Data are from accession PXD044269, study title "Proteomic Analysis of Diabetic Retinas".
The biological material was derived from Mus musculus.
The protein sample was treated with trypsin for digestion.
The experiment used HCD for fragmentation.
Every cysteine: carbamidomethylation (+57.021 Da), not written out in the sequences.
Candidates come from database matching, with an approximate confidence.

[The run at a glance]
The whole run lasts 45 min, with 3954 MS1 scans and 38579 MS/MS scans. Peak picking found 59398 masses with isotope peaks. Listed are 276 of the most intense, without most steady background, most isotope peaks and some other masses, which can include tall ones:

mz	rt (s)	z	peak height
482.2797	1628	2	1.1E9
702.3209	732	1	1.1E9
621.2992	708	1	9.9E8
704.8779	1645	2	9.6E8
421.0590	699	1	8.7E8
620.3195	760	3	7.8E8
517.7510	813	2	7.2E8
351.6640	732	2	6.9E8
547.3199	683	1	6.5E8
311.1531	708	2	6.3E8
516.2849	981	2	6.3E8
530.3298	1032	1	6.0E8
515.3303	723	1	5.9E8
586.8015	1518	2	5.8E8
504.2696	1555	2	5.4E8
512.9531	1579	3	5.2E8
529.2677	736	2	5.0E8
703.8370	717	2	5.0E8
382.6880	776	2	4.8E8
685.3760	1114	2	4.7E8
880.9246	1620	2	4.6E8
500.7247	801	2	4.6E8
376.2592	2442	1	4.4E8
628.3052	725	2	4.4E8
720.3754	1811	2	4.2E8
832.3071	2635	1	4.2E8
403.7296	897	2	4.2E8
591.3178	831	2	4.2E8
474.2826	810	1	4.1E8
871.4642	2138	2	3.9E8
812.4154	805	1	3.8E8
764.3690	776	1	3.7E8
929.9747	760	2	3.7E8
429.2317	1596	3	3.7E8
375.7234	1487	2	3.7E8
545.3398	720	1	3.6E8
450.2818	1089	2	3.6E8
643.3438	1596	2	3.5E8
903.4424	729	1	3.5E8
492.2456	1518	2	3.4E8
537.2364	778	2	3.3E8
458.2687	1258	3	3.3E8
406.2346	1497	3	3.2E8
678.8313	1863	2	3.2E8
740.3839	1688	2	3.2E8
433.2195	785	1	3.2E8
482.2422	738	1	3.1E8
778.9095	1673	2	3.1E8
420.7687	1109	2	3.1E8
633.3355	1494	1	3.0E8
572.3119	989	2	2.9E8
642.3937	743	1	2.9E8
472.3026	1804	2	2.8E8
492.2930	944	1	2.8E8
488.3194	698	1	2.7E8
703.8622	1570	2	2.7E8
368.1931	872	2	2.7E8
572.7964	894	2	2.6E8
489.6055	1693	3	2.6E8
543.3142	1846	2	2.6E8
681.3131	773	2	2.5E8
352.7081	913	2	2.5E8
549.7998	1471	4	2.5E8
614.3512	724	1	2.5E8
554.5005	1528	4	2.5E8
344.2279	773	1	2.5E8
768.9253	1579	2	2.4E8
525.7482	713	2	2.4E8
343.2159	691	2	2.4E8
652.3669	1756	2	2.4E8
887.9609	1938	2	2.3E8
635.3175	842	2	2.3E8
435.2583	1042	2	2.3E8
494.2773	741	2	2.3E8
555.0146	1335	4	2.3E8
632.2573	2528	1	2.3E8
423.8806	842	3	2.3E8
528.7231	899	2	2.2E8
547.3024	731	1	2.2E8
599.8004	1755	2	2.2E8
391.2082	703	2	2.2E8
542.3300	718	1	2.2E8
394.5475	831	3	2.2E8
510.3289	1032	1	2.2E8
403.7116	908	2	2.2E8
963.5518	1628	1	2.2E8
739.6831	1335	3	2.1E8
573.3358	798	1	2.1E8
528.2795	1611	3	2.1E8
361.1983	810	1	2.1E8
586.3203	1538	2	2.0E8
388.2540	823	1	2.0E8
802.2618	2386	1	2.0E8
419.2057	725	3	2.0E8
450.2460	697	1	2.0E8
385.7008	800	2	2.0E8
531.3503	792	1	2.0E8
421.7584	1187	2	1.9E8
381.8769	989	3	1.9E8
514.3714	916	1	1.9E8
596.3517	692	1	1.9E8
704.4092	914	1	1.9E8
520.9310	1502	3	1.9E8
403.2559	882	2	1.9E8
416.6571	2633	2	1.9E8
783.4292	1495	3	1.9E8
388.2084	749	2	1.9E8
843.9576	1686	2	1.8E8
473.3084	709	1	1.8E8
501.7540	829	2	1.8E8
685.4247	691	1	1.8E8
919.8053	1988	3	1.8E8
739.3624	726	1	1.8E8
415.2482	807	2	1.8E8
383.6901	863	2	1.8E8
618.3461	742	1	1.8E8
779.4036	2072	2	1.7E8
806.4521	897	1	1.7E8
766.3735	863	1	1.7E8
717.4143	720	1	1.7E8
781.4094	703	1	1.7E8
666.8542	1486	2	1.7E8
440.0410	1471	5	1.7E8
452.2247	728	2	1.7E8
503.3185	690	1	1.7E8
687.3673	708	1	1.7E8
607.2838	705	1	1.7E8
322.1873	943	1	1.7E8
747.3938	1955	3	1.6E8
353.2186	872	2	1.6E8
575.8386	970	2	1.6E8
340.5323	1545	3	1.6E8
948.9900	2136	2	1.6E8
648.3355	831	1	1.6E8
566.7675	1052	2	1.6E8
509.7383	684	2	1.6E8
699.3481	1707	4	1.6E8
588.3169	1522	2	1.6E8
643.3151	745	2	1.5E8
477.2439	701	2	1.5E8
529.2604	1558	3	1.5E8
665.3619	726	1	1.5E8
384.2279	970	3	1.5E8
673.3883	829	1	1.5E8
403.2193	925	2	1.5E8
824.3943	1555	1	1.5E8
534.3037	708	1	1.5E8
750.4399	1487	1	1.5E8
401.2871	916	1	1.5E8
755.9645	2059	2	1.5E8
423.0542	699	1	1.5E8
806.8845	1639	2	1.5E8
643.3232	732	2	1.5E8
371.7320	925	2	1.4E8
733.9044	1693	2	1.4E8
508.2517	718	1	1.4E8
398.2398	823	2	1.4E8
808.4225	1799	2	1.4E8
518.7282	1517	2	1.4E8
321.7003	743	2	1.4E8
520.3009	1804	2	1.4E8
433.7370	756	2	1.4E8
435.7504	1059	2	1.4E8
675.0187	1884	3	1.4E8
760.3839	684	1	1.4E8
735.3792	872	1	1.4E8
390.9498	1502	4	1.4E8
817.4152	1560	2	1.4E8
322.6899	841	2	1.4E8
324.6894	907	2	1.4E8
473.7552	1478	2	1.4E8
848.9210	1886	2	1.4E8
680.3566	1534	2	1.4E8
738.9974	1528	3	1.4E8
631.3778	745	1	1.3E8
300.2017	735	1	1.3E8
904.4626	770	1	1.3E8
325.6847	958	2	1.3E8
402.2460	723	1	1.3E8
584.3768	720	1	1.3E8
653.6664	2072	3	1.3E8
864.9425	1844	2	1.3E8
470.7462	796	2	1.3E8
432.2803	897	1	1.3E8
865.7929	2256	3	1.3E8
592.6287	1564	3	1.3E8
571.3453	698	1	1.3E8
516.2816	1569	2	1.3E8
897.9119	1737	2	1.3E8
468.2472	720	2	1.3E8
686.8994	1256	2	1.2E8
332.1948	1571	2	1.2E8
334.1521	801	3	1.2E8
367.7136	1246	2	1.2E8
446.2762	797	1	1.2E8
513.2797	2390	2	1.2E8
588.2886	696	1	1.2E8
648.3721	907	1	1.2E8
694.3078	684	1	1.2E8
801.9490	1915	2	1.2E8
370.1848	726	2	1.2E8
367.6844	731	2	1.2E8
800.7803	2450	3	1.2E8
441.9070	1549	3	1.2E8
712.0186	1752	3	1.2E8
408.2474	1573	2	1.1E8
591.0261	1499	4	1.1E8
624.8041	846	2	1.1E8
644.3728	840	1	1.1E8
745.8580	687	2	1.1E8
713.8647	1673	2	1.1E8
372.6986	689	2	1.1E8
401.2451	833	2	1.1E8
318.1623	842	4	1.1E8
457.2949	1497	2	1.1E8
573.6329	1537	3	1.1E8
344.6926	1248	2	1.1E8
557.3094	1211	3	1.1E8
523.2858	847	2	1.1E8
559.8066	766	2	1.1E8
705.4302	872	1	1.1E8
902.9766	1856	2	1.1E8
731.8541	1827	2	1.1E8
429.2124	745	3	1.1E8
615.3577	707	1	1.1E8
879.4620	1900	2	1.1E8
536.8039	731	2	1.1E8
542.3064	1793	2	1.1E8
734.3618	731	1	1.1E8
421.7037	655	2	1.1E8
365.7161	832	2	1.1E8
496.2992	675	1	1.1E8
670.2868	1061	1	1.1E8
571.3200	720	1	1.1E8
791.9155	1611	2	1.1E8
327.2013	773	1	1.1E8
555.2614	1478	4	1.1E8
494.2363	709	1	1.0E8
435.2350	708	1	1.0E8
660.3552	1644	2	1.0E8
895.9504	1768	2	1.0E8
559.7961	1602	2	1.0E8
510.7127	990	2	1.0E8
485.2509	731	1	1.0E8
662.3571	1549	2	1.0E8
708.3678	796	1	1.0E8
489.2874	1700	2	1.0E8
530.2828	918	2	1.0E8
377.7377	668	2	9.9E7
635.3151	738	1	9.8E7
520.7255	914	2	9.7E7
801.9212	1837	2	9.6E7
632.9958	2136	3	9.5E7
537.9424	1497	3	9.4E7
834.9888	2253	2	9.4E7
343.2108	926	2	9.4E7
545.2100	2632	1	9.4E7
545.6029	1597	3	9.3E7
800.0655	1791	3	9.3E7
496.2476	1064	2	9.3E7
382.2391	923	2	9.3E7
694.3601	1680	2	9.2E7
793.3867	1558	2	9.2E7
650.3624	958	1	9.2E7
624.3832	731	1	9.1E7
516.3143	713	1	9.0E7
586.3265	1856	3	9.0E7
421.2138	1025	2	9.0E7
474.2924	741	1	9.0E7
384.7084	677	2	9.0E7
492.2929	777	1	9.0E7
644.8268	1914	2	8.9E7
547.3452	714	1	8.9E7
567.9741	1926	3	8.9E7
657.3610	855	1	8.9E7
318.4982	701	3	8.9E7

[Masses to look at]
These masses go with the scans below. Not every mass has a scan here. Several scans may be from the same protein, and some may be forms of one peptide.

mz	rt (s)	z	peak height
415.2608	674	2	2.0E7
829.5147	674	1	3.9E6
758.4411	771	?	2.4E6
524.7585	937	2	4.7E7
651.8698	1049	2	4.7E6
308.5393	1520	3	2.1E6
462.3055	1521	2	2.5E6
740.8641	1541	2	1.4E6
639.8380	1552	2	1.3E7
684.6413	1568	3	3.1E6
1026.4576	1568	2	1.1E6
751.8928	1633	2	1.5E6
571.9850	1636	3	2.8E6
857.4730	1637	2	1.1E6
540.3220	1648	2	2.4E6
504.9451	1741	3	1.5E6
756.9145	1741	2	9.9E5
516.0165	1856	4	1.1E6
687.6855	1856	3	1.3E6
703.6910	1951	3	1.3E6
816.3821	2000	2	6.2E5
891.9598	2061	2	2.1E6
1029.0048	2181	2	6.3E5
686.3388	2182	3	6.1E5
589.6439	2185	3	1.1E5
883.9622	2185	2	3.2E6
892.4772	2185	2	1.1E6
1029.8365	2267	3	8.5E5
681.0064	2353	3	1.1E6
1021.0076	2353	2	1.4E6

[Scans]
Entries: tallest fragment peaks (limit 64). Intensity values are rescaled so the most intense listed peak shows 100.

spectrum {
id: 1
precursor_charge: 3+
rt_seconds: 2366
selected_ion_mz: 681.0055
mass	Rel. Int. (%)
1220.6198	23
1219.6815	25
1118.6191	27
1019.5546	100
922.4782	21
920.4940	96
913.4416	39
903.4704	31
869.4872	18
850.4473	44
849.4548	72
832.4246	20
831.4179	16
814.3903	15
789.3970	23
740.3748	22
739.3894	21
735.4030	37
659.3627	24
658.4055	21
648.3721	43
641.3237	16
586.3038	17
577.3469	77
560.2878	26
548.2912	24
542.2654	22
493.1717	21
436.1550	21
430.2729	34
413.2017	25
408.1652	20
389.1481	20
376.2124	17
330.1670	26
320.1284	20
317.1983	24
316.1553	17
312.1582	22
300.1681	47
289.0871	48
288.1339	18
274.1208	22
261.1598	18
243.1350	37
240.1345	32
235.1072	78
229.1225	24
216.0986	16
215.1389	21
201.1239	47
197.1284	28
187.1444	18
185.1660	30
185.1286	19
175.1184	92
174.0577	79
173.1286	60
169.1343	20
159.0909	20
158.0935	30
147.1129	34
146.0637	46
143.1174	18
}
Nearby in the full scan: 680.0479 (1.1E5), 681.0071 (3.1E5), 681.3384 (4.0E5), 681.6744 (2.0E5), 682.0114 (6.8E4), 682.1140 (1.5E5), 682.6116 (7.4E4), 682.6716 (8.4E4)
Putative peptide: (ac)-MDFGSLETVVANSAFIAAR
Reliability: secure
Close rivals: -
Peak annotations:
- a_1, 146.0637
- y_1-NH3, 158.0935
- internal SL-CO, 173.1286
- b_1, 174.0577
- y_1, 175.1184
- internal IA, 185.1286
- internal SL, 201.1239
- internal LE-CO, 215.1389
- internal LE, 243.1350
- internal FI, 261.1598
- b_2, 289.0871
- y_3-NH3, 300.1681
- y_3, 317.1983
- internal SLE, 330.1670
- a_3, 408.1652
- y_4, 430.2729
- b_3, 436.1550
- b_4, 493.1717
- y_5, 577.3469
- y_6, 648.3721
- y_7, 735.4030
- y_8-NH3, 832.4246
- y_8, 849.4548
- y_9-NH3, 903.4704
- y_9, 920.4940
- y_10, 1019.5546
- y_11, 1118.6191
- y_12, 1219.6815

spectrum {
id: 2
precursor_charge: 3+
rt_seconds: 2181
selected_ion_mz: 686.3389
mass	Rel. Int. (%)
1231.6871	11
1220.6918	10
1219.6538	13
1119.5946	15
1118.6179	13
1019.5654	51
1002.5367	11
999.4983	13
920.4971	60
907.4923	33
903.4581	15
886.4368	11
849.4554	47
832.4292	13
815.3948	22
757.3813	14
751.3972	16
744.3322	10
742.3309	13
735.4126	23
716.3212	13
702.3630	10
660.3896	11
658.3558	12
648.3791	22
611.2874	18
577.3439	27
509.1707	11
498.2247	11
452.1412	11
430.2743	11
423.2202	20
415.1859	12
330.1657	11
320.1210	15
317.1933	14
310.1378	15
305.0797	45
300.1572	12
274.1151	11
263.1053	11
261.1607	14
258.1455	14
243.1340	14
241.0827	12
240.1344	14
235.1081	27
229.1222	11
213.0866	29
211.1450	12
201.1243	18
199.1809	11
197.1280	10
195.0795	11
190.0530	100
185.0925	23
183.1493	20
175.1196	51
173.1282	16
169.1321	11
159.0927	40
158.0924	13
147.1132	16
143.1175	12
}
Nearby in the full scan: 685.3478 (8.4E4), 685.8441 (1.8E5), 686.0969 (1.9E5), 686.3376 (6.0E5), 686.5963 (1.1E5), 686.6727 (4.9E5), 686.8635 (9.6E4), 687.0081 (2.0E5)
Compared with scan 1, this peptide measures about 16.00 Da heavier. Recurring here: scan 1's y_4, y_5, y_6, y_7, y_8, y_9, y_10 and y_11. Moved by the same mass: scan 1's b_1 to 190.0530, b_2 to 305.0797, b_4 to 509.1707.
Putative peptide: (ac)-M(ox)DFGSLETVVANSAFIAAR
Reliability: secure
Close rivals: -
Peak annotations:
- y_1-NH3, 158.0924
- internal SL-CO, 173.1282
- y_1, 175.1196
- b_1, 190.0530
- internal SL, 201.1243
- internal GSL-H2O, 240.1344
- b_2-CH4SO, 241.0827
- internal LE, 243.1340
- internal GSL, 258.1455
- internal FI, 261.1607
- b_2, 305.0797
- y_3, 317.1933
- internal DFG, 320.1210
- internal SLE, 330.1657
- y_4, 430.2743
- b_3, 452.1412
- b_4, 509.1707
- y_5, 577.3439
- y_6, 648.3791
- y_7, 735.4126
- y_8-NH3, 832.4292
- y_8, 849.4554
- y_9-NH3, 903.4581
- y_9, 920.4971
- y_10-NH3, 1002.5367
- y_10, 1019.5654
- y_11, 1118.6179

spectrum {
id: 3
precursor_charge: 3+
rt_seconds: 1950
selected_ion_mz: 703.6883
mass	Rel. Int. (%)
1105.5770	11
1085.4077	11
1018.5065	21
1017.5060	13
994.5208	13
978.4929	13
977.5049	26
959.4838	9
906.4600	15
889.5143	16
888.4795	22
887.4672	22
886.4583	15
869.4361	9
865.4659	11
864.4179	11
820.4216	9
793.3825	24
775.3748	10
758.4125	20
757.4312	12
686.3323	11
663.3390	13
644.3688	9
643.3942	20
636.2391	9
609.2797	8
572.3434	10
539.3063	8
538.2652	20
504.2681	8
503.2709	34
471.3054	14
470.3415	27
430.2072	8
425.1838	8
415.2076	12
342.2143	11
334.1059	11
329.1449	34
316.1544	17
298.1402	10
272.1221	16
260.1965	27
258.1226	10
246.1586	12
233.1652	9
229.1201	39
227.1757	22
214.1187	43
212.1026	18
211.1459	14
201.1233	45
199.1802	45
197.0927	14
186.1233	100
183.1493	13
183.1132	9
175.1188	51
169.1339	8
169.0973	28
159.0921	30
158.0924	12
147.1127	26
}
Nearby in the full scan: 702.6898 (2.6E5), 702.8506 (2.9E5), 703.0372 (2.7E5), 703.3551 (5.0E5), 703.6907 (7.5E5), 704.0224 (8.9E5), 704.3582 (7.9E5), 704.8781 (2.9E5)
Putative peptide: NVDLLSDMVQEHDE(me)PILK
Reliability: outside chance
Close rivals: -
Peak annotations:
- y_1, 147.1127
- a_2, 186.1233
- b_2-NH3, 197.0927
- b_2, 214.1187
- y_2, 260.1965
- b_3, 329.1449
- internal SDM, 334.1059
- y_8, 994.5208

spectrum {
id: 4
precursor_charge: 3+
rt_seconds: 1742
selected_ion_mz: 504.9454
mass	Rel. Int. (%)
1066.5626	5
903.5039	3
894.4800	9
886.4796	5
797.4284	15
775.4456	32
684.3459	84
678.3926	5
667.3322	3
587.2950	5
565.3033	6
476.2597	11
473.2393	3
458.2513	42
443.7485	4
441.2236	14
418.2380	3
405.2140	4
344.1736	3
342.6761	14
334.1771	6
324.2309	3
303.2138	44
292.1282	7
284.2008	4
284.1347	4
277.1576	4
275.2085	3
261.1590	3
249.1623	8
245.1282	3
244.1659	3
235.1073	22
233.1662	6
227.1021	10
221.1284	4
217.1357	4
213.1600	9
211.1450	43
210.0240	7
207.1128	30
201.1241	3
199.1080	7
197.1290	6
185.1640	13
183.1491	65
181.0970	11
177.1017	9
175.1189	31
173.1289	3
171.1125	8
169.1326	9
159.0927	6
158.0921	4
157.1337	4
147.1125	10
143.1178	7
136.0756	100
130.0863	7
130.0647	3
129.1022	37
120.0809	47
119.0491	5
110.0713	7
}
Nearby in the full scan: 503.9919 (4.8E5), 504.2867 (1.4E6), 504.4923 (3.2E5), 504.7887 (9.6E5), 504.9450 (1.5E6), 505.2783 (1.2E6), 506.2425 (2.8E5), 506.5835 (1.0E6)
Putative peptide: YAVLYQPLFDKR
Reliability: secure
Close rivals: -
Peak annotations:
- imm F, 120.0809
- imm Y, 136.0756
- y_1-NH3, 158.0921
- y_1, 175.1189
- a_2, 207.1128
- b_2, 235.1073
- y_2, 303.2138
- b_3, 334.1771
- internal LYQ, 405.2140
- y_3, 418.2380
- internal PLFD, 473.2393
- y_4, 565.3033
- y_5, 678.3926
- y_6, 775.4456
- y_7-NH3, 886.4796
- y_7, 903.5039
- y_8, 1066.5626

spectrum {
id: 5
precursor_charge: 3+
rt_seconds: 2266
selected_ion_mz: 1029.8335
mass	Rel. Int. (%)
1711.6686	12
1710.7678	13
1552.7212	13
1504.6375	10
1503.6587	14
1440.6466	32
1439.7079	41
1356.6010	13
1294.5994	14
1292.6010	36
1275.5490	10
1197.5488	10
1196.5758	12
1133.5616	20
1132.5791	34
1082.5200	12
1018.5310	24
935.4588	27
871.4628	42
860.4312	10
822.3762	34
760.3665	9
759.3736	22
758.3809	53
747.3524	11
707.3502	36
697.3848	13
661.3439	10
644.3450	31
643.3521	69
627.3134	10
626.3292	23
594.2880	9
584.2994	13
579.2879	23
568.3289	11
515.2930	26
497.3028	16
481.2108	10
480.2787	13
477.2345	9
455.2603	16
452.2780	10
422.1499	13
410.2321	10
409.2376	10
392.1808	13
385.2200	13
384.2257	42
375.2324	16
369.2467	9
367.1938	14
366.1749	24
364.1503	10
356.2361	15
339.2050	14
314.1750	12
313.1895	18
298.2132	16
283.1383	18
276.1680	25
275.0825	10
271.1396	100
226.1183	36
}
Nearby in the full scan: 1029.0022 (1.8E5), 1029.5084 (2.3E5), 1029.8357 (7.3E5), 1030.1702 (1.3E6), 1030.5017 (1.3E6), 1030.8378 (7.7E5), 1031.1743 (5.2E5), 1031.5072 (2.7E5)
Putative peptide: AQAILAEYLDPQGTLFCNFLDQGM(ox)VTR
Reliability: secure
Close rivals: -
Peak annotations:
- b_3, 271.1396
- y_2, 276.1680
- internal PQG, 283.1383
- internal AIL, 298.2132
- internal AEY, 364.1503
- b_4-NH3, 367.1938
- internal AILA, 369.2467
- y_3, 375.2324
- b_4, 384.2257
- internal YLD, 392.1808
- internal FCN, 422.1499
- internal LAEY, 477.2345
- b_5-NH3, 480.2787
- b_5, 497.3028
- y_5-CH4SO, 515.2930
- y_5, 579.2879
- y_6-CH4SO, 643.3521
- b_7, 697.3848
- y_6, 707.3502
- y_7-CH4SO, 758.3809
- y_7, 822.3762
- y_8-CH4SO, 871.4628
- y_8, 935.4588
- y_9-CH4SO, 1018.5310
- y_9, 1082.5200
- y_10-CH4SO, 1132.5791
- y_10, 1196.5758
- y_11-CH4SO, 1292.6010
- y_11, 1356.6010
- y_12, 1503.6587

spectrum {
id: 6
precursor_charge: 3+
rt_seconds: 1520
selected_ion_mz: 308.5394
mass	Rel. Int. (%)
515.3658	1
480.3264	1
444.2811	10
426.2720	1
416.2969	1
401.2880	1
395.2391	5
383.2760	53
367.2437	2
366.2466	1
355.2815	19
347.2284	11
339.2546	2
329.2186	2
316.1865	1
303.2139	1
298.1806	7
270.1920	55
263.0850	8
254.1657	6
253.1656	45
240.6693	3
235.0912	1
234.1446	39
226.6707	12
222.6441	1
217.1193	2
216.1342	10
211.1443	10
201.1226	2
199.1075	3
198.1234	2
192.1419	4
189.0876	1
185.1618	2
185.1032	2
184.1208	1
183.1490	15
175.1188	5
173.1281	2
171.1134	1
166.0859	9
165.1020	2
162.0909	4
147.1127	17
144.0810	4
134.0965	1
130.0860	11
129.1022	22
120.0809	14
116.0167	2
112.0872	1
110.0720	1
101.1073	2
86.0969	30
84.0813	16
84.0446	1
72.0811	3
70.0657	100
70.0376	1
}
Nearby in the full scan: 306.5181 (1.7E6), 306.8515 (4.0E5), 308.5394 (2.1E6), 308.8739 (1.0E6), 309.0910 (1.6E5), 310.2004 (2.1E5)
Putative peptide: LRLPPLSK
Reliability: secure
Close rivals: -
Peak annotations:
- imm P, 70.0657
- imm K-NH3, 84.0813
- imm L/I, 86.0969
- imm K, 101.1073
- imm R-NH3, 112.0872
- y_1-H2O, 129.1022
- y_1-NH3, 130.0860
- y_1, 147.1127
- internal LS-CO, 173.1281
- internal LP-CO, 183.1490
- b_3^2, 192.1419
- internal LS, 201.1226
- internal LP, 211.1443
- y_2-H2O, 216.1342
- y_2-NH3, 217.1193
- y_4^2, 222.6441
- y_2, 234.1446
- b_4^2, 240.6693
- b_2-NH3, 253.1656
- b_2, 270.1920
- y_3-H2O, 329.2186
- y_3, 347.2284
- a_3, 355.2815
- b_3-NH3, 366.2466
- internal RLP, 367.2437
- b_3, 383.2760
- y_4-H2O, 426.2720
- y_4, 444.2811
- b_4, 480.3264

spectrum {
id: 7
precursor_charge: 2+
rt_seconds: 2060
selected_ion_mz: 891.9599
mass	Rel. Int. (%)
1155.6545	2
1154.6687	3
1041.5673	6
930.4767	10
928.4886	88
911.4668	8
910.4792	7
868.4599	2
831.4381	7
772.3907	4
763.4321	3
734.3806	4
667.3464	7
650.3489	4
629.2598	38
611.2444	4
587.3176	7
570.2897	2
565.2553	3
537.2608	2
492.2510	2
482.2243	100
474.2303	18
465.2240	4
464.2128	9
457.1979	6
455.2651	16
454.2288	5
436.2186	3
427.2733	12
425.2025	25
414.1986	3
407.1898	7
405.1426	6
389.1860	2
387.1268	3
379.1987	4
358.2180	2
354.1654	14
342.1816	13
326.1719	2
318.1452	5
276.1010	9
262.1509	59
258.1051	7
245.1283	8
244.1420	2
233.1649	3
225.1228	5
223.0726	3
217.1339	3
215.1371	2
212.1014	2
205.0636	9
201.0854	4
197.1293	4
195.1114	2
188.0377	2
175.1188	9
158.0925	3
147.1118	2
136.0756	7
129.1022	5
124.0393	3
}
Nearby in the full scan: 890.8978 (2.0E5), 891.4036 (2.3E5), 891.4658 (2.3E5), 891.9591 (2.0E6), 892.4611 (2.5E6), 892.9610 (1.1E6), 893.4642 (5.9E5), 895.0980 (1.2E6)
Putative peptide: (pyro)-QLEAGM(ox)LIPPFIPDSR
Reliability: secure
Close rivals: -
Peak annotations:
- y_1-NH3, 158.0925
- y_1, 175.1188
- internal PP, 195.1114
- a_2, 197.1293
- internal EA, 201.0854
- internal GM(ox), 205.0636
- internal PF-CO, 217.1339
- b_2, 225.1228
- y_2-H2O, 244.1420
- internal PF, 245.1283
- y_2, 262.1509
- internal AGM(ox), 276.1010
- internal GM(ox)L, 318.1452
- a_3, 326.1719
- internal PPF, 342.1816
- b_3, 354.1654
- internal AGM(ox)L, 389.1860
- internal EAGM(ox), 405.1426
- b_4-H2O, 407.1898
- b_4, 425.2025
- a_5, 454.2288
- internal IPPF, 455.2651
- b_5-H2O, 464.2128
- y_4, 474.2303
- b_5, 482.2243
- y_5-NH3, 570.2897
- y_5, 587.3176
- b_6-H2O, 611.2444
- b_6, 629.2598
- internal PPFIPD, 667.3464
- y_6, 734.3806
- y_7, 831.4381
- y_8-H2O, 910.4792
- y_8-NH3, 911.4668
- y_8, 928.4886
- y_9, 1041.5673

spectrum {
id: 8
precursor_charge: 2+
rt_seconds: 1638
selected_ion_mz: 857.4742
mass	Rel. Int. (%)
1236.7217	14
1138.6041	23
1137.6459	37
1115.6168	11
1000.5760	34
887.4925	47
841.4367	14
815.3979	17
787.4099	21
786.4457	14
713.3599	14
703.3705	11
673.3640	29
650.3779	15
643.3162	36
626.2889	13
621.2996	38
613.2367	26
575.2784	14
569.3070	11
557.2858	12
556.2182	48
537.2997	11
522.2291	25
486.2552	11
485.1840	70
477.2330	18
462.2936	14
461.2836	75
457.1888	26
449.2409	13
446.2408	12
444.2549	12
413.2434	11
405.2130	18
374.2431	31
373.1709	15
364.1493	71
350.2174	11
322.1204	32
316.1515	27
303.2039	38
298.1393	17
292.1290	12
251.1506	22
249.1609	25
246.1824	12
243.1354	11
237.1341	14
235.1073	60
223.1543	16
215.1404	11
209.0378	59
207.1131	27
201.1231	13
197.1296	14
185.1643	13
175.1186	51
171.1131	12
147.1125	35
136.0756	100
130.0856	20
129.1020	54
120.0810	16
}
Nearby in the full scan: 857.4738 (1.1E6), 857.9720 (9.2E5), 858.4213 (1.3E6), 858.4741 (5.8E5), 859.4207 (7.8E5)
Putative peptide: ISDLGLAVELKEGQNK
Reliability: probable
Close rivals: -
Peak annotations:
- y_1-H2O, 129.1020
- y_1-NH3, 130.0856
- y_1, 147.1125
- b_2, 201.1231
- b_3-H2O, 298.1393
- b_3, 316.1515
- y_4, 446.2408
- b_5, 486.2552
- y_5, 575.2784
- y_6, 703.3705
- y_10, 1115.6168
Likely interfering peptide: YAEIVHLTLPDGTKR [z=2] - y_1 175.1186, b_2 235.1073, b_3 364.1493, y_4 461.2836, b_4 477.2330, y_6 673.3640, b_6 713.3599, y_7 786.4457, y_8 887.4925, y_9 1000.5760

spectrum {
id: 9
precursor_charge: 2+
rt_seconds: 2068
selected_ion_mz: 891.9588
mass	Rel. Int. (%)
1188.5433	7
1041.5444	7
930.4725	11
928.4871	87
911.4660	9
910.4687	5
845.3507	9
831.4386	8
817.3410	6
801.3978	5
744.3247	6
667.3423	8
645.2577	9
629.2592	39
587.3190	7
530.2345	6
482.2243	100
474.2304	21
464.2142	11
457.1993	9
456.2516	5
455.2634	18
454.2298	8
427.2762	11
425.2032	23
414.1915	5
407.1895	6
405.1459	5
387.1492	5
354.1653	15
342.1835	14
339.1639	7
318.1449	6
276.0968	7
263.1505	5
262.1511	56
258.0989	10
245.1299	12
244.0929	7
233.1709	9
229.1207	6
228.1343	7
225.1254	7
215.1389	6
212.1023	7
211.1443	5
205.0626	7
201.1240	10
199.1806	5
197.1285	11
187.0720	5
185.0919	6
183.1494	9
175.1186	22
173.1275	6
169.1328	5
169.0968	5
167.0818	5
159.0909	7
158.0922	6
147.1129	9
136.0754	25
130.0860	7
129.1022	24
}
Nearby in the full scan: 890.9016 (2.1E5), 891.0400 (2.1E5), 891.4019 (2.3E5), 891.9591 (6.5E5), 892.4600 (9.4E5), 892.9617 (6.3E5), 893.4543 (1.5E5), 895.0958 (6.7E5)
Same precursor as scan 7 and at about the same time. Recurring here: that scan's b_5, b_6, y_1, y_2, y_4, y_5, y_7 and y_8.
Putative peptide: (pyro)-QLEAGM(ox)LIPPFIPDSR
Reliability: secure
Close rivals: -
Peak annotations:
- y_1-NH3, 158.0922
- y_1, 175.1186
- internal IP-CO, 183.1494
- a_2, 197.1285
- internal GM(ox), 205.0626
- internal IP, 211.1443
- b_2, 225.1254
- internal PF, 245.1299
- y_2, 262.1511
- internal PPF, 342.1835
- b_3, 354.1653
- internal EAGM(ox), 405.1459
- b_4-H2O, 407.1895
- b_4, 425.2032
- a_5, 454.2298
- internal IPPF, 455.2634
- y_4-NH3, 457.1993
- b_5-H2O, 464.2142
- y_4, 474.2304
- b_5, 482.2243
- y_5, 587.3190
- b_6, 629.2592
- internal PPFIPD, 667.3423
- y_7, 831.4386
- y_8-NH3, 911.4660
- y_8, 928.4871

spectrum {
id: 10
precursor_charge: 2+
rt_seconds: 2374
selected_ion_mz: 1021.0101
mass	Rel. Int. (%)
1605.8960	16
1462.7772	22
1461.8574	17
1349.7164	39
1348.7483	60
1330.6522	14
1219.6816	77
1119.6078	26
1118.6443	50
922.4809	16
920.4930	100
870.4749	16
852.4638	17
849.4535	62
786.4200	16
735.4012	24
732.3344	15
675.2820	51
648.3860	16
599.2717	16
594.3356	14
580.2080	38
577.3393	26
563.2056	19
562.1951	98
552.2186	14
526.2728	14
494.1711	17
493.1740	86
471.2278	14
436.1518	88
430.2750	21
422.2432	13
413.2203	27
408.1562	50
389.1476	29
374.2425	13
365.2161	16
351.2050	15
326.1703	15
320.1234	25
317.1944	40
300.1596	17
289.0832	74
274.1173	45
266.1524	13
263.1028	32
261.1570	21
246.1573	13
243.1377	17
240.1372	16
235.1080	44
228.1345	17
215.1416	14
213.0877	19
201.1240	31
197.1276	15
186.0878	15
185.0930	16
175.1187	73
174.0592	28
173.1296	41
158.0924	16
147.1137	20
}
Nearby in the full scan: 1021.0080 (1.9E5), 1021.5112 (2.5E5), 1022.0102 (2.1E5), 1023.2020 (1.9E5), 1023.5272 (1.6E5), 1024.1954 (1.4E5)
The same neutral mass as scan 1, at another charge and at about the same time. Shared peaks include scan 1's y_4, y_5, y_6, y_7, y_8, y_9, y_11 and y_12.
Putative peptide: (ac)-MDFGSLETVVANSAFIAAR
Reliability: secure
Close rivals: -
Peak annotations:
- y_1-NH3, 158.0924
- internal SL-CO, 173.1296
- b_1, 174.0592
- y_1, 175.1187
- internal AN, 186.0878
- internal SL, 201.1240
- internal DF-CO, 235.1080
- y_2, 246.1573
- internal FI, 261.1570
- internal DF, 263.1028
- b_2, 289.0832
- y_3, 317.1944
- internal DFG, 320.1234
- a_3, 408.1562
- y_4, 430.2750
- b_3, 436.1518
- b_4, 493.1740
- b_5-H2O, 562.1951
- y_5, 577.3393
- b_5, 580.2080
- y_6, 648.3860
- b_6-H2O, 675.2820
- y_7, 735.4012
- y_8, 849.4535
- y_9, 920.4930
- y_11, 1118.6443
- y_12, 1219.6816
- y_13, 1348.7483

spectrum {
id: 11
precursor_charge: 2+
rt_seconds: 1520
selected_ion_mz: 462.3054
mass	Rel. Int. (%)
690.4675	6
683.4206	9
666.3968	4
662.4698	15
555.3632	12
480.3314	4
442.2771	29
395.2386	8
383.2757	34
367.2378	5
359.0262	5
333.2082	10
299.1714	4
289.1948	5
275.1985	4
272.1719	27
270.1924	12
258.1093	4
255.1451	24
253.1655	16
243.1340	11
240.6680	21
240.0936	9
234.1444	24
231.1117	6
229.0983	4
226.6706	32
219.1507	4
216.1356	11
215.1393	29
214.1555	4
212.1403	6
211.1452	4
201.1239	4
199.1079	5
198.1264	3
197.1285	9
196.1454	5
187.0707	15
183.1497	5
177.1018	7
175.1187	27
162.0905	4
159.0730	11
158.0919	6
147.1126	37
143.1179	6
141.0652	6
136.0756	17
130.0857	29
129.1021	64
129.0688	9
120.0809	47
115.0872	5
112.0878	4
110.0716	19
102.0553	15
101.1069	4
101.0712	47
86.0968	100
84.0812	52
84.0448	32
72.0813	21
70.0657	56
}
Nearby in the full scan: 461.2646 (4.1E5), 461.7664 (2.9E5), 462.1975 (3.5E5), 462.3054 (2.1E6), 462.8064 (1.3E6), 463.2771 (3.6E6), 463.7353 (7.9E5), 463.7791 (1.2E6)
The same neutral mass as scan 6, in a different charge state and at about the same time. Shared peaks include scan 6's b_2, b_3, b_4, b_4^2, y_1 and y_2.
Putative peptide: LRLPPLSK
Reliability: secure
Close rivals: -
Peak annotations:
- imm P, 70.0657
- imm K-NH3, 84.0812
- imm L/I, 86.0968
- imm K, 101.1069
- imm R-NH3, 112.0878
- y_1-H2O, 129.1021
- y_1-NH3, 130.0857
- y_1, 147.1126
- y_2-H2O, 216.1356
- y_2, 234.1444
- b_4^2, 240.6680
- b_2-NH3, 253.1655
- b_2, 270.1924
- b_5^2, 289.1948
- b_3, 383.2757
- b_4, 480.3314
- a_6, 662.4698
- b_6, 690.4675

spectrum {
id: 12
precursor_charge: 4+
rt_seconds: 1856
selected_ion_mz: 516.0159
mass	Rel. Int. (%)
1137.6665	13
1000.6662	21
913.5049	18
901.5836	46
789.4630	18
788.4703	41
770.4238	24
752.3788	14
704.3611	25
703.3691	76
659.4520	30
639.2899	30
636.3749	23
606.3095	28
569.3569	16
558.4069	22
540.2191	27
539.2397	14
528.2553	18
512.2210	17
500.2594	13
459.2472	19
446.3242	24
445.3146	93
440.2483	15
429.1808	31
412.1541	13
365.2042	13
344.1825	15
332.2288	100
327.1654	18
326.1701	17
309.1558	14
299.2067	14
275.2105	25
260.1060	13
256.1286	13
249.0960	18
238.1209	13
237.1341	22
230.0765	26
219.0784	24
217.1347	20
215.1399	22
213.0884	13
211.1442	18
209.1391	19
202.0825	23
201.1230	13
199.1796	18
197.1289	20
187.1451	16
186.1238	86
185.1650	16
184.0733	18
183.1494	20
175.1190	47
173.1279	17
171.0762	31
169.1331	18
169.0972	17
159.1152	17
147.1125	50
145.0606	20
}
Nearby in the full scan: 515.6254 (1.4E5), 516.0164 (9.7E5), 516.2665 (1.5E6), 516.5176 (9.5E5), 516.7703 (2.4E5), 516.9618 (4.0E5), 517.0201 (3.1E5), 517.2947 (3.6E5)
Putative peptide: GSNDMQYQHVIETLIGKK
Reliability: secure
Close rivals: -
Peak annotations:
- b_2, 145.0606
- y_1, 147.1125
- y_2, 275.2105
- y_3, 332.2288
- internal IET, 344.1825
- y_4, 445.3146
- y_5, 558.4069
- y_10^2, 569.3569
- y_6, 659.4520
- y_13-NH3^2, 770.4238
- y_8, 901.5836
- y_9, 1000.6662

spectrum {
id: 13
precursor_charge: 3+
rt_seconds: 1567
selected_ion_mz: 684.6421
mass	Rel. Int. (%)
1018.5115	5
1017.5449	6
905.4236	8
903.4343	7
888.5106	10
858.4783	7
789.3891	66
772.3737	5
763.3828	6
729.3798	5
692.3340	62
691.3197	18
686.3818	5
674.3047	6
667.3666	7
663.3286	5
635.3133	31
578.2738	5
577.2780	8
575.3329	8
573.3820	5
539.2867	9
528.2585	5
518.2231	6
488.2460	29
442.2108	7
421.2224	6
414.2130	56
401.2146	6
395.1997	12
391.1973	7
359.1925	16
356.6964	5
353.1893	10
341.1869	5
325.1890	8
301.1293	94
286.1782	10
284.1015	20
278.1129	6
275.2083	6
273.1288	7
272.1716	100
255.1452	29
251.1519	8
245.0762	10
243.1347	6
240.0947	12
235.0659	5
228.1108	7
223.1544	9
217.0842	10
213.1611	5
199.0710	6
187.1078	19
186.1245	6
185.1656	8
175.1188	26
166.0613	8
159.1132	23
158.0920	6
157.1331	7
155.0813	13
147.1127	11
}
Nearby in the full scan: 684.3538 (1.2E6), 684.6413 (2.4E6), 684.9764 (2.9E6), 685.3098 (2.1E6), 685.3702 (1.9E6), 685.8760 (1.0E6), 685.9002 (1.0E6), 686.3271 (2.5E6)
Putative peptide: YHIYNVDEDNPGFSEPR
Reliability: secure
Close rivals: -
Peak annotations:
- internal PG, 155.0813
- y_1-NH3, 158.0920
- y_1, 175.1188
- internal HI-CO, 223.1544
- internal DE, 245.0762
- internal HI, 251.1519
- y_2-NH3, 255.1452
- y_2, 272.1716
- internal YN, 278.1129
- b_2, 301.1293
- internal IYN, 391.1973
- y_7^2, 395.1997
- y_3, 401.2146
- b_3, 414.2130
- y_4, 488.2460
- internal PGFSE, 518.2231
- internal HIYN, 528.2585
- b_4, 577.2780
- y_5, 635.3133
- a_5, 663.3286
- b_5, 691.3197
- y_6, 692.3340
- b_6-H2O, 772.3737
- y_7, 789.3891
- y_8, 903.4343
- b_7, 905.4236

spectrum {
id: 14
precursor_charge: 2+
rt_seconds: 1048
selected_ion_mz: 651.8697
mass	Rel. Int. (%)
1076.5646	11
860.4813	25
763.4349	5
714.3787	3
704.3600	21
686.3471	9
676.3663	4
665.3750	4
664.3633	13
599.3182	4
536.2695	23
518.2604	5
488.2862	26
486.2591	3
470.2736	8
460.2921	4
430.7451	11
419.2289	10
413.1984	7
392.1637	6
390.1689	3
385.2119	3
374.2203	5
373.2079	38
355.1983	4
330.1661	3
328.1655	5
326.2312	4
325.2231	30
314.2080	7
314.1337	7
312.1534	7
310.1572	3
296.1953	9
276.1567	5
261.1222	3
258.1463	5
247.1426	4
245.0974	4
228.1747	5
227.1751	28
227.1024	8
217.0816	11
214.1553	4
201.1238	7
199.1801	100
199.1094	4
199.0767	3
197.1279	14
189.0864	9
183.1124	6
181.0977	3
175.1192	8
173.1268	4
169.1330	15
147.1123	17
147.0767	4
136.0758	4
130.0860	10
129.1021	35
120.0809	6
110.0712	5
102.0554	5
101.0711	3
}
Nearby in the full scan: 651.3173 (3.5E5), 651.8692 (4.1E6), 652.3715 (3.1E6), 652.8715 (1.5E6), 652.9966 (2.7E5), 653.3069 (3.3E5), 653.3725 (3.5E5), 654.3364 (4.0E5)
Putative peptide: IISEPVKYPEK
Reliability: secure
Close rivals: -
Peak annotations:
- imm E, 102.0554
- y_1-H2O, 129.1021
- y_1-NH3, 130.0860
- imm Y, 136.0758
- y_1, 147.1123
- internal PV-CO, 169.1330
- internal IS-CO, 173.1268
- internal IS-H2O, 183.1124
- internal SE-CO, 189.0864
- internal PV, 197.1279
- internal EP-CO, 199.1094
- a_2, 199.1801
- internal IS, 201.1238
- internal SE, 217.0816
- internal EP, 227.1024
- b_2, 227.1751
- y_2-H2O, 258.1463
- internal YP, 261.1222
- y_2, 276.1567
- b_3-H2O, 296.1953
- internal ISE-H2O, 312.1534
- internal SEP, 314.1337
- b_3, 314.2080
- internal PVK, 325.2231
- internal ISE, 330.1661
- y_3-H2O, 355.1983
- y_3, 373.2079
- y_7^2, 430.7451
- y_8-H2O^2, 486.2591
- internal PVKY, 488.2862
- y_4-H2O, 518.2604
- y_4, 536.2695
- y_5, 664.3633
- internal PVKYPE, 714.3787
- y_6, 763.4349
- y_7, 860.4813
- y_9, 1076.5646

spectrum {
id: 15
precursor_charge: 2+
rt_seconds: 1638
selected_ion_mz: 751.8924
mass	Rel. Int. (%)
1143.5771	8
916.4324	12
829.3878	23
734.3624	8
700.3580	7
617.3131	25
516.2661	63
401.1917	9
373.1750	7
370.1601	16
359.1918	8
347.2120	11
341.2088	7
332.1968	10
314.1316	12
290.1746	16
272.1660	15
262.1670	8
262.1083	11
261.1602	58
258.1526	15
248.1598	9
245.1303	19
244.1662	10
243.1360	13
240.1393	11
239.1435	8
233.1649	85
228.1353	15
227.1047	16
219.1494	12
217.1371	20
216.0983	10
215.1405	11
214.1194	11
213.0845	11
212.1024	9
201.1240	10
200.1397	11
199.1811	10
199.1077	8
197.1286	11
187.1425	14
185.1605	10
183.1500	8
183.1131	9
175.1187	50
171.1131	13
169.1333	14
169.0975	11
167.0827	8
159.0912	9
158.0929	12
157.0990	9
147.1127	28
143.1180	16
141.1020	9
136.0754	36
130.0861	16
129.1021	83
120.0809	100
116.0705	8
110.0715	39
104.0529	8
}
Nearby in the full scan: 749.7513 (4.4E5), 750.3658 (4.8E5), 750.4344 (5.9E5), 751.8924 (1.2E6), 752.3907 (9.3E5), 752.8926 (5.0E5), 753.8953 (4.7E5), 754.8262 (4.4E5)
Putative peptide: IFVGGLSPDTPEE(me)K
Reliability: probable
Close rivals: -
Peak annotations:
- imm F, 120.0809
- y_1-H2O, 129.1021
- y_1-NH3, 130.0861
- y_1, 147.1127
- internal VGG, 214.1194
- internal GGL, 228.1353
- a_2, 233.1649
- b_2, 261.1602
- y_2, 290.1746
- internal PEE(me), 370.1601
- y_4, 516.2661
- y_5, 617.3131
- y_7, 829.3878
- y_8, 916.4324

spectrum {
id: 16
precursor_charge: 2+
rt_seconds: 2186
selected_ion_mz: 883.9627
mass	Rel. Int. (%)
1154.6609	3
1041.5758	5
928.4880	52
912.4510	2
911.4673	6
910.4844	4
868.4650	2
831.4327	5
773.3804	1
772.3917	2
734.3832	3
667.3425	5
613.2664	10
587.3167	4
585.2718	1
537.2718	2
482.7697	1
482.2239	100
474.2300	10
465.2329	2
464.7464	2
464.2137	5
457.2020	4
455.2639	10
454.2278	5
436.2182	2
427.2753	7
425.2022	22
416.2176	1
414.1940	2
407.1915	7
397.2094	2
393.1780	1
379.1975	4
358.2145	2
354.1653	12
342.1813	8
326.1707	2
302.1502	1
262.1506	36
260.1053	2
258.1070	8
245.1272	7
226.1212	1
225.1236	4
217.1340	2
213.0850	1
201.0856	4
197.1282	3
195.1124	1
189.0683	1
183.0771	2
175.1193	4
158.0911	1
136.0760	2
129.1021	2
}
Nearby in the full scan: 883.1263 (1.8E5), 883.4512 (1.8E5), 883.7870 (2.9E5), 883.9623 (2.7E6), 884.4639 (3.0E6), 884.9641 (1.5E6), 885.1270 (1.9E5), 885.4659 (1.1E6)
Compared with scan 9, the neutral mass is about 15.99 Da lighter. Recurring here: that scan's b_4, b_5, y_1, y_2, y_4, y_5, y_7 and y_8. Moved by the same mass: that scan's b_6 to 613.2664.
Putative peptide: (pyro)-QLEAGMLIPPFIPDSR
Reliability: secure
Close rivals: -
Peak annotations:
- y_1-NH3, 158.0911
- y_1, 175.1193
- internal EA-H2O, 183.0771
- internal GM, 189.0683
- internal PP, 195.1124
- a_2, 197.1282
- internal EA, 201.0856
- internal PD, 213.0850
- b_2, 225.1236
- y_2-NH3, 245.1272
- internal EAG, 258.1070
- internal AGM, 260.1053
- y_2, 262.1506
- a_3, 326.1707
- internal PPF, 342.1813
- b_3, 354.1653
- internal MLI, 358.2145
- a_4, 397.2094
- b_4-H2O, 407.1915
- b_4, 425.2022
- a_5, 454.2278
- internal IPPF, 455.2639
- y_4-NH3, 457.2020
- b_5-H2O, 464.2137
- y_8^2, 464.7464
- y_4, 474.2300
- b_5, 482.2239
- a_6, 585.2718
- y_5, 587.3167
- b_6, 613.2664
- internal PPFIPD, 667.3425
- y_6, 734.3832
- y_7, 831.4327
- y_8-H2O, 910.4844
- y_8-NH3, 911.4673
- y_8, 928.4880
- y_9, 1041.5758
- y_10, 1154.6609

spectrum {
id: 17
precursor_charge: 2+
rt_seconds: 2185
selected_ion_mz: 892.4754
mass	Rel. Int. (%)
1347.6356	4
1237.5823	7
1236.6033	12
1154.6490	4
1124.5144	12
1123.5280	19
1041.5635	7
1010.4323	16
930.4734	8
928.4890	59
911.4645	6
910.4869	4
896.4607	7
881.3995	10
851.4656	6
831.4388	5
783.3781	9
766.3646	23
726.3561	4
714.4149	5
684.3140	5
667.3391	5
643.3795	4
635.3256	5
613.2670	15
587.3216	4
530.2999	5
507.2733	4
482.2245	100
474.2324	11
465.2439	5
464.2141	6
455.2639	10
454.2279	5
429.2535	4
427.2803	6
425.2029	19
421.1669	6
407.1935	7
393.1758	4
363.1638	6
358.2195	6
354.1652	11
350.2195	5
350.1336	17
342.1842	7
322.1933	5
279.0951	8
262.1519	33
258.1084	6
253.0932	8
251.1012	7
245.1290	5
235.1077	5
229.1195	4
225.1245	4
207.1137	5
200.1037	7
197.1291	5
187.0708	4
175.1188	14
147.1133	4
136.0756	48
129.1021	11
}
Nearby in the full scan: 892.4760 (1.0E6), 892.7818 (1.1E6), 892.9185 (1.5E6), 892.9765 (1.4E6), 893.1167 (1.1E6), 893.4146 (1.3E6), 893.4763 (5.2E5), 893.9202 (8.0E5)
Relative to scan 16, the neutral mass is about 17.03 Da heavier. Recurring here: that scan's y_1, y_2, y_4, y_5, y_7, y_8, y_9 and y_10.
Putative peptide: QLEAGMLIPPFIPDSR
Reliability: secure
Close rivals: -
Peak annotations:
- y_1, 175.1188
- b_2-NH3, 225.1245
- y_2-NH3, 245.1290
- internal EAG, 258.1084
- y_2, 262.1519
- internal PPF, 342.1842
- b_3-NH3, 354.1652
- internal MLI, 358.2195
- b_4-NH3, 425.2029
- internal IPPF, 455.2639
- y_4, 474.2324
- b_5-NH3, 482.2245
- y_5, 587.3216
- b_6-NH3, 613.2670
- b_7-NH3, 726.3561
- y_7, 831.4388
- y_8-H2O, 910.4869
- y_8-NH3, 911.4645
- y_8, 928.4890
- y_9, 1041.5635
- y_10, 1154.6490
Likely interfering peptide: ADYAQLLEDMQNAFR [z=2] - b_2 187.0708, b_3 350.1336, y_5 635.3256, y_6 766.3646, y_7 881.3995, y_8 1010.4323, y_9 1123.5280, y_10 1236.6033

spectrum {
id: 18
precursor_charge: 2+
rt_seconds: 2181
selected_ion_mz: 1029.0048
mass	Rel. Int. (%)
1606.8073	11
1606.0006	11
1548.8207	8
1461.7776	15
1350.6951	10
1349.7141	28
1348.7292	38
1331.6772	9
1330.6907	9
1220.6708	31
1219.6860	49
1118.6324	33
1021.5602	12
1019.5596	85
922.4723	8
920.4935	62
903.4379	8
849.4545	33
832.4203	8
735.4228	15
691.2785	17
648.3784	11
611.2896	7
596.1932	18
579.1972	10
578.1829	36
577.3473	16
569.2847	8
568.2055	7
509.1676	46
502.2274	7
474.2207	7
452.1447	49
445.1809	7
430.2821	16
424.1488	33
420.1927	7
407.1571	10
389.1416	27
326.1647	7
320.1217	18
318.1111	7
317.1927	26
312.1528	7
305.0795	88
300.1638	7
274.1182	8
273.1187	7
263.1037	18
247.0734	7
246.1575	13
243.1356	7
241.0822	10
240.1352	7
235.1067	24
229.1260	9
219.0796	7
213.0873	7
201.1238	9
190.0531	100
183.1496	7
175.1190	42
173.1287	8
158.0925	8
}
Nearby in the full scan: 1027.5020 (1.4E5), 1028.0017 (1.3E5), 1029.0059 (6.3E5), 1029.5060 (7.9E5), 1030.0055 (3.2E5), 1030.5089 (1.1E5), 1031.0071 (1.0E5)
The same neutral mass as scan 2, in a different charge state and at about the same time. The peaks in common include that scan's y_4, y_5, y_6, y_7, y_8, y_9, y_10 and y_11.
Putative peptide: (ac)-M(ox)DFGSLETVVANSAFIAAR
Reliability: secure
Close rivals: -
Peak annotations:
- y_1-NH3, 158.0925
- internal SL-CO, 173.1287
- y_1, 175.1190
- b_1, 190.0531
- internal SL, 201.1238
- y_2-NH3, 229.1260
- internal DF-CO, 235.1067
- b_2-CH4SO, 241.0822
- internal LE, 243.1356
- y_2, 246.1575
- internal DF, 263.1037
- internal ANS, 273.1187
- y_3-NH3, 300.1638
- b_2, 305.0795
- y_3, 317.1927
- internal DFG, 320.1217
- internal DFGS, 407.1571
- a_3, 424.1488
- y_4, 430.2821
- b_3, 452.1447
- b_4, 509.1676
- a_5, 568.2055
- y_5, 577.3473
- b_5-H2O, 578.1829
- b_5, 596.1932
- y_6, 648.3784
- b_6-H2O, 691.2785
- y_7, 735.4228
- y_8-NH3, 832.4203
- y_8, 849.4545
- y_9, 920.4935
- y_10, 1019.5596
- y_11, 1118.6324
- y_12, 1219.6860
- y_13-H2O, 1330.6907
- y_13-NH3, 1331.6772
- y_13, 1348.7292
- y_14, 1461.7776
- y_15, 1548.8207

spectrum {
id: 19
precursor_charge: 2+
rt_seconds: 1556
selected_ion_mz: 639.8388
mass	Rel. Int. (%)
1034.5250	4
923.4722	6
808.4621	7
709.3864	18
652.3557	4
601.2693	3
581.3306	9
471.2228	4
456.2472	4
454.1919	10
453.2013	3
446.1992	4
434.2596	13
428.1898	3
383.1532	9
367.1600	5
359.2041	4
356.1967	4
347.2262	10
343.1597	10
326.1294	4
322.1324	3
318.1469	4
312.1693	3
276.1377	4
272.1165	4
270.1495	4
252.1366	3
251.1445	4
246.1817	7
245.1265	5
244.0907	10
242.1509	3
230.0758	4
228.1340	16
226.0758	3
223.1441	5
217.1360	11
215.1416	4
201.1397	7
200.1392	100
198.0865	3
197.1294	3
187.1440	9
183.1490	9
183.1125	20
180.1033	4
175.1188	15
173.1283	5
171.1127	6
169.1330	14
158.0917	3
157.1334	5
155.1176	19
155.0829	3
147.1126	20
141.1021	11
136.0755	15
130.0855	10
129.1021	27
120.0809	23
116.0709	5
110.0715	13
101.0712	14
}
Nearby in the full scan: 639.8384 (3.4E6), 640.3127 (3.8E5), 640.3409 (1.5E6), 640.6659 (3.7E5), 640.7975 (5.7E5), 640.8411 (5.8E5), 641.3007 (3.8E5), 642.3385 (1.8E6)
Putative peptide: NIQDVGAFSTVK
Reliability: secure
Close rivals: -
Peak annotations:
- imm Q, 101.0712
- imm F, 120.0809
- y_1-H2O, 129.1021
- y_1-NH3, 130.0855
- y_1, 147.1126
- a_2, 200.1392
- b_2, 228.1340
- internal IQ, 242.1509
- internal QD, 244.0907
- y_2, 246.1817
- internal QDV, 343.1597
- y_3, 347.2262
- b_3, 356.1967
- y_4, 434.2596
- b_4-H2O, 453.2013
- b_4-NH3, 454.1919
- internal IQDV, 456.2472
- b_4, 471.2228
- y_5, 581.3306
- y_6, 652.3557
- y_7, 709.3864
- y_8, 808.4621
- y_9, 923.4722
- y_10-NH3, 1034.5250

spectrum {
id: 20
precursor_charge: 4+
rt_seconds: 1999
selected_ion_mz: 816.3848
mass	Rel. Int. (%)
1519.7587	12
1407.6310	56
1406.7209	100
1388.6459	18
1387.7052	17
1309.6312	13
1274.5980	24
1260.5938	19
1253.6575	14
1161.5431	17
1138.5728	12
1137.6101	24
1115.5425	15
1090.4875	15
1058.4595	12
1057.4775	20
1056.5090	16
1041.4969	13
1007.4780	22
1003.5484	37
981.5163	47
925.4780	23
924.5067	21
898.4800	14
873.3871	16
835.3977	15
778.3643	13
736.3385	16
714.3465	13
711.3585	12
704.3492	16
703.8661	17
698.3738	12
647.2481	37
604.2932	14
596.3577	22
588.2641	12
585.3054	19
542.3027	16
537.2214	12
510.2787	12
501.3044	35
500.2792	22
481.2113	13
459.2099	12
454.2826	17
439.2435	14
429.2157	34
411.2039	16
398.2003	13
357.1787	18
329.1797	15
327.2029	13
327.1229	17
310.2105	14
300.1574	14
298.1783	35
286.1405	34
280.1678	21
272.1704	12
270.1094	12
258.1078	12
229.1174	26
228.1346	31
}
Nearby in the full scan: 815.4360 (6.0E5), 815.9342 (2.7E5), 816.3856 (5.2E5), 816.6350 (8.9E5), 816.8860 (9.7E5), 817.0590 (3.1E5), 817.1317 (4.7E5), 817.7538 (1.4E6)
Putative peptide: no peptide assigned

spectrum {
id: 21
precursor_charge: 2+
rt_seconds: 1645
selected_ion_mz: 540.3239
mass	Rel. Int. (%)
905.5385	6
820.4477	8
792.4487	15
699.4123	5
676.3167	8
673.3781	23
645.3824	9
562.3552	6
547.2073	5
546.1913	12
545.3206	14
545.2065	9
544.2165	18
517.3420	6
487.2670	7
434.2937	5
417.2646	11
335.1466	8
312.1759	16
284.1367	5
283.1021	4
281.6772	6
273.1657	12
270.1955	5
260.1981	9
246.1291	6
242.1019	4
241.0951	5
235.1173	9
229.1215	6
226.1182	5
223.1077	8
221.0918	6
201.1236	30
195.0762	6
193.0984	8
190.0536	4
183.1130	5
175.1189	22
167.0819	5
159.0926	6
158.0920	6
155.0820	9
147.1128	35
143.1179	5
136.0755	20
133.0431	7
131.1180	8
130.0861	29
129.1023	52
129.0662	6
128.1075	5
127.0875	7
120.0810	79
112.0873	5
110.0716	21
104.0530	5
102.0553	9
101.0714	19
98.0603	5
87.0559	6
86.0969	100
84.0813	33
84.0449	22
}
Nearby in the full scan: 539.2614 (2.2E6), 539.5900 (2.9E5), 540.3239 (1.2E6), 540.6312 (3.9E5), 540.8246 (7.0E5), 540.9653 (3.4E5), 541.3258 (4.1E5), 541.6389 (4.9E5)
Putative peptide: RLFQQFLK
Reliability: secure
Close rivals: -
Peak annotations:
- imm Q-NH3, 84.0449
- imm K-NH3, 84.0813
- imm L/I, 86.0969
- imm Q, 101.0714
- imm R-NH3, 112.0873
- imm F, 120.0810
- y_1-H2O, 129.1023
- y_1-NH3, 130.0861
- y_1, 147.1128
- y_2, 260.1981
- b_2, 270.1955
- b_4^2, 273.1657
- b_3, 417.2646
- b_4, 545.3206
- a_5, 645.3824
- b_5, 673.3781
- a_6, 792.4487
- b_6, 820.4477

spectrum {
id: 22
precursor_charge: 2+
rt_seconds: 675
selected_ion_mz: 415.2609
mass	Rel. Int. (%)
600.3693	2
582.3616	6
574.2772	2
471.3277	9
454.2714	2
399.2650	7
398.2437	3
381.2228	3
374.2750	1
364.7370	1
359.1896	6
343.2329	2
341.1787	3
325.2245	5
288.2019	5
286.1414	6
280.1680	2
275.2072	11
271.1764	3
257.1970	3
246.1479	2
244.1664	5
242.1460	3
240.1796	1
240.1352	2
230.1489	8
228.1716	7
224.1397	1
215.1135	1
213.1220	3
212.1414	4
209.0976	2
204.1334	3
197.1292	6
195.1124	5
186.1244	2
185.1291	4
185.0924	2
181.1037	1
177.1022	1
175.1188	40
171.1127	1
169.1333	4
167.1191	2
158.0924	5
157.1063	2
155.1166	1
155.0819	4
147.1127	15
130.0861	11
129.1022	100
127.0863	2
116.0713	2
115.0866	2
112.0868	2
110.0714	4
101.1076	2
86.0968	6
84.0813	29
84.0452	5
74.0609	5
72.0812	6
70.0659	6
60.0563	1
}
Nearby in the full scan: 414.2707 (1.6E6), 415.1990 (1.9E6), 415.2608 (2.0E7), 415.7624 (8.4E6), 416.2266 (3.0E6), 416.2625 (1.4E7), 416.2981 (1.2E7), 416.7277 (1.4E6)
Putative peptide: TKEPVKK
Reliability: secure
Close rivals: -
Peak annotations:
- imm P, 70.0659
- imm V, 72.0812
- a_1, 74.0609
- imm E-H2O, 84.0452
- imm K-NH3, 84.0813
- imm K, 101.1076
- y_1-H2O, 129.1022
- y_1-NH3, 130.0861
- y_1, 147.1127
- b_2-H2O, 212.1414
- b_2-NH3, 213.1220
- b_2, 230.1489
- y_2-H2O, 257.1970
- y_2, 275.2072
- internal PVK, 325.2245
- b_3-H2O, 341.1787
- b_3, 359.1896
- y_6^2, 364.7370
- y_3, 374.2750
- y_4, 471.3277
- y_5-H2O, 582.3616
- y_5, 600.3693

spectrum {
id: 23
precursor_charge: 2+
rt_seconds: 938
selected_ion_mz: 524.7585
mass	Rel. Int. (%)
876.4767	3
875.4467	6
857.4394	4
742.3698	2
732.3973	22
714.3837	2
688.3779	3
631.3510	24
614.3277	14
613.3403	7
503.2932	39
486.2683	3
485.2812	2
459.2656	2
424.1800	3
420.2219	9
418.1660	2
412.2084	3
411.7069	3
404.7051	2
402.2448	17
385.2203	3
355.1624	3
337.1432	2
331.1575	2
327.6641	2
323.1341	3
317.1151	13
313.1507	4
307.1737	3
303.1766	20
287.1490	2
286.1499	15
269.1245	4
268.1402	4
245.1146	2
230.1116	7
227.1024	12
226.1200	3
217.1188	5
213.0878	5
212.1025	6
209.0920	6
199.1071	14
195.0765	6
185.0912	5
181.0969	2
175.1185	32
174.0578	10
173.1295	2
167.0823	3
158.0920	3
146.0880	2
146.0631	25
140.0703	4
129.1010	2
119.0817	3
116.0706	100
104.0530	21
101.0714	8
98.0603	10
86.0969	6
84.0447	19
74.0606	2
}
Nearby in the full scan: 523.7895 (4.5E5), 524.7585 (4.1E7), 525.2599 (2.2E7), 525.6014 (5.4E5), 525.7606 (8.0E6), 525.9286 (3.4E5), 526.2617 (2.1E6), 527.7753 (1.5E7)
Putative peptide: GDSGTATRQR
Reliability: favoured
Close rivals: -
Peak annotations:
- imm T, 74.0606
- imm Q-NH3, 84.0447
- imm Q, 101.0714
- y_1-NH3, 158.0920
- y_1, 175.1185
- internal GTA-H2O, 212.1025
- internal GTA, 230.1116
- y_2-NH3, 286.1499
- y_2, 303.1766
- b_4, 317.1151
- internal GTAT, 331.1575
- y_5-NH3, 614.3277
- y_5, 631.3510
- y_6, 732.3973
- y_8, 876.4767

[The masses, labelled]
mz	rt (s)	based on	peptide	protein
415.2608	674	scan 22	TKEPVKK	Hnrnpd
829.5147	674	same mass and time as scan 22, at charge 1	TKEPVKK	Hnrnpd
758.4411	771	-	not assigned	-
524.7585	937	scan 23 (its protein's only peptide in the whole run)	GDSGTATRQR (uncertain)	Cntnap4, if the peptide is right (rests on one peptide)
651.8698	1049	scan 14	IISEPVKYPEK	Grk1
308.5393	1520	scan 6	LRLPPLSK	Grk1
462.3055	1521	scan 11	LRLPPLSK	Grk1
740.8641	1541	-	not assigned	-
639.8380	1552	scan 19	NIQDVGAFSTVK	Grk1
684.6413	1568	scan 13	YHIYNVDEDNPGFSEPR	Grk1
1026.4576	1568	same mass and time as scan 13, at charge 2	YHIYNVDEDNPGFSEPR	Grk1
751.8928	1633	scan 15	IFVGGLSPDTPEE(me)K	Hnrnpd
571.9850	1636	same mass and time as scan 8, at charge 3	ISDLGLAVELKEGQNK	Grk1
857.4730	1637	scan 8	ISDLGLAVELKEGQNK	Grk1
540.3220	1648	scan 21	RLFQQFLK	Grk1
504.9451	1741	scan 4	YAVLYQPLFDKR	Nap1l1
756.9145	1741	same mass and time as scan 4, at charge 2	YAVLYQPLFDKR	Nap1l1
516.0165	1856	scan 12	GSNDMQYQHVIETLIGKK	Cct5
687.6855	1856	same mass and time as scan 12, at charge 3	GSNDMQYQHVIETLIGKK	Cct5
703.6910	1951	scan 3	NVDLLSDMVQEHDE(me)PILK (only a guess)	Nap1l1, if the peptide is right
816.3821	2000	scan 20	not assigned	-
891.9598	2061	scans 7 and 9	(pyro)-QLEAGM(ox)LIPPFIPDSR	Grk1
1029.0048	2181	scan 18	(ac)-M(ox)DFGSLETVVANSAFIAAR	Grk1
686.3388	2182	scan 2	(ac)-M(ox)DFGSLETVVANSAFIAAR	Grk1
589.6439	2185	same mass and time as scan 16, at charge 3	(pyro)-QLEAGMLIPPFIPDSR	Grk1
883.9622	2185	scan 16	(pyro)-QLEAGMLIPPFIPDSR	Grk1
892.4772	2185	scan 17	QLEAGMLIPPFIPDSR	Grk1
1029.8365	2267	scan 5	AQAILAEYLDPQGTLFCNFLDQGM(ox)VTR	Grk1
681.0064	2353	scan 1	(ac)-MDFGSLETVVANSAFIAAR	Grk1
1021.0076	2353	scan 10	(ac)-MDFGSLETVVANSAFIAAR	Grk1

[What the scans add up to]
- Scans 1, 2, 5, 6, 7, 8, 9, 10, 11, 13, 14, 16, 17, 18, 19 and 21: 9 peptides of Rhodopsin kinase GRK1 (Grk1, Q9WVL4). These scans cover residues 1-19, 39-46, 70-77, 107-133, 277-293, 333-348, 408-418, 462-477 and 483-494 of its 564 residues.
- Scans 15 and 22: 2 peptides of Heterogeneous nuclear ribonucleoprotein D0 (Hnrnpd, Q60668). These scans cover residues 177-197 of its 355 residues.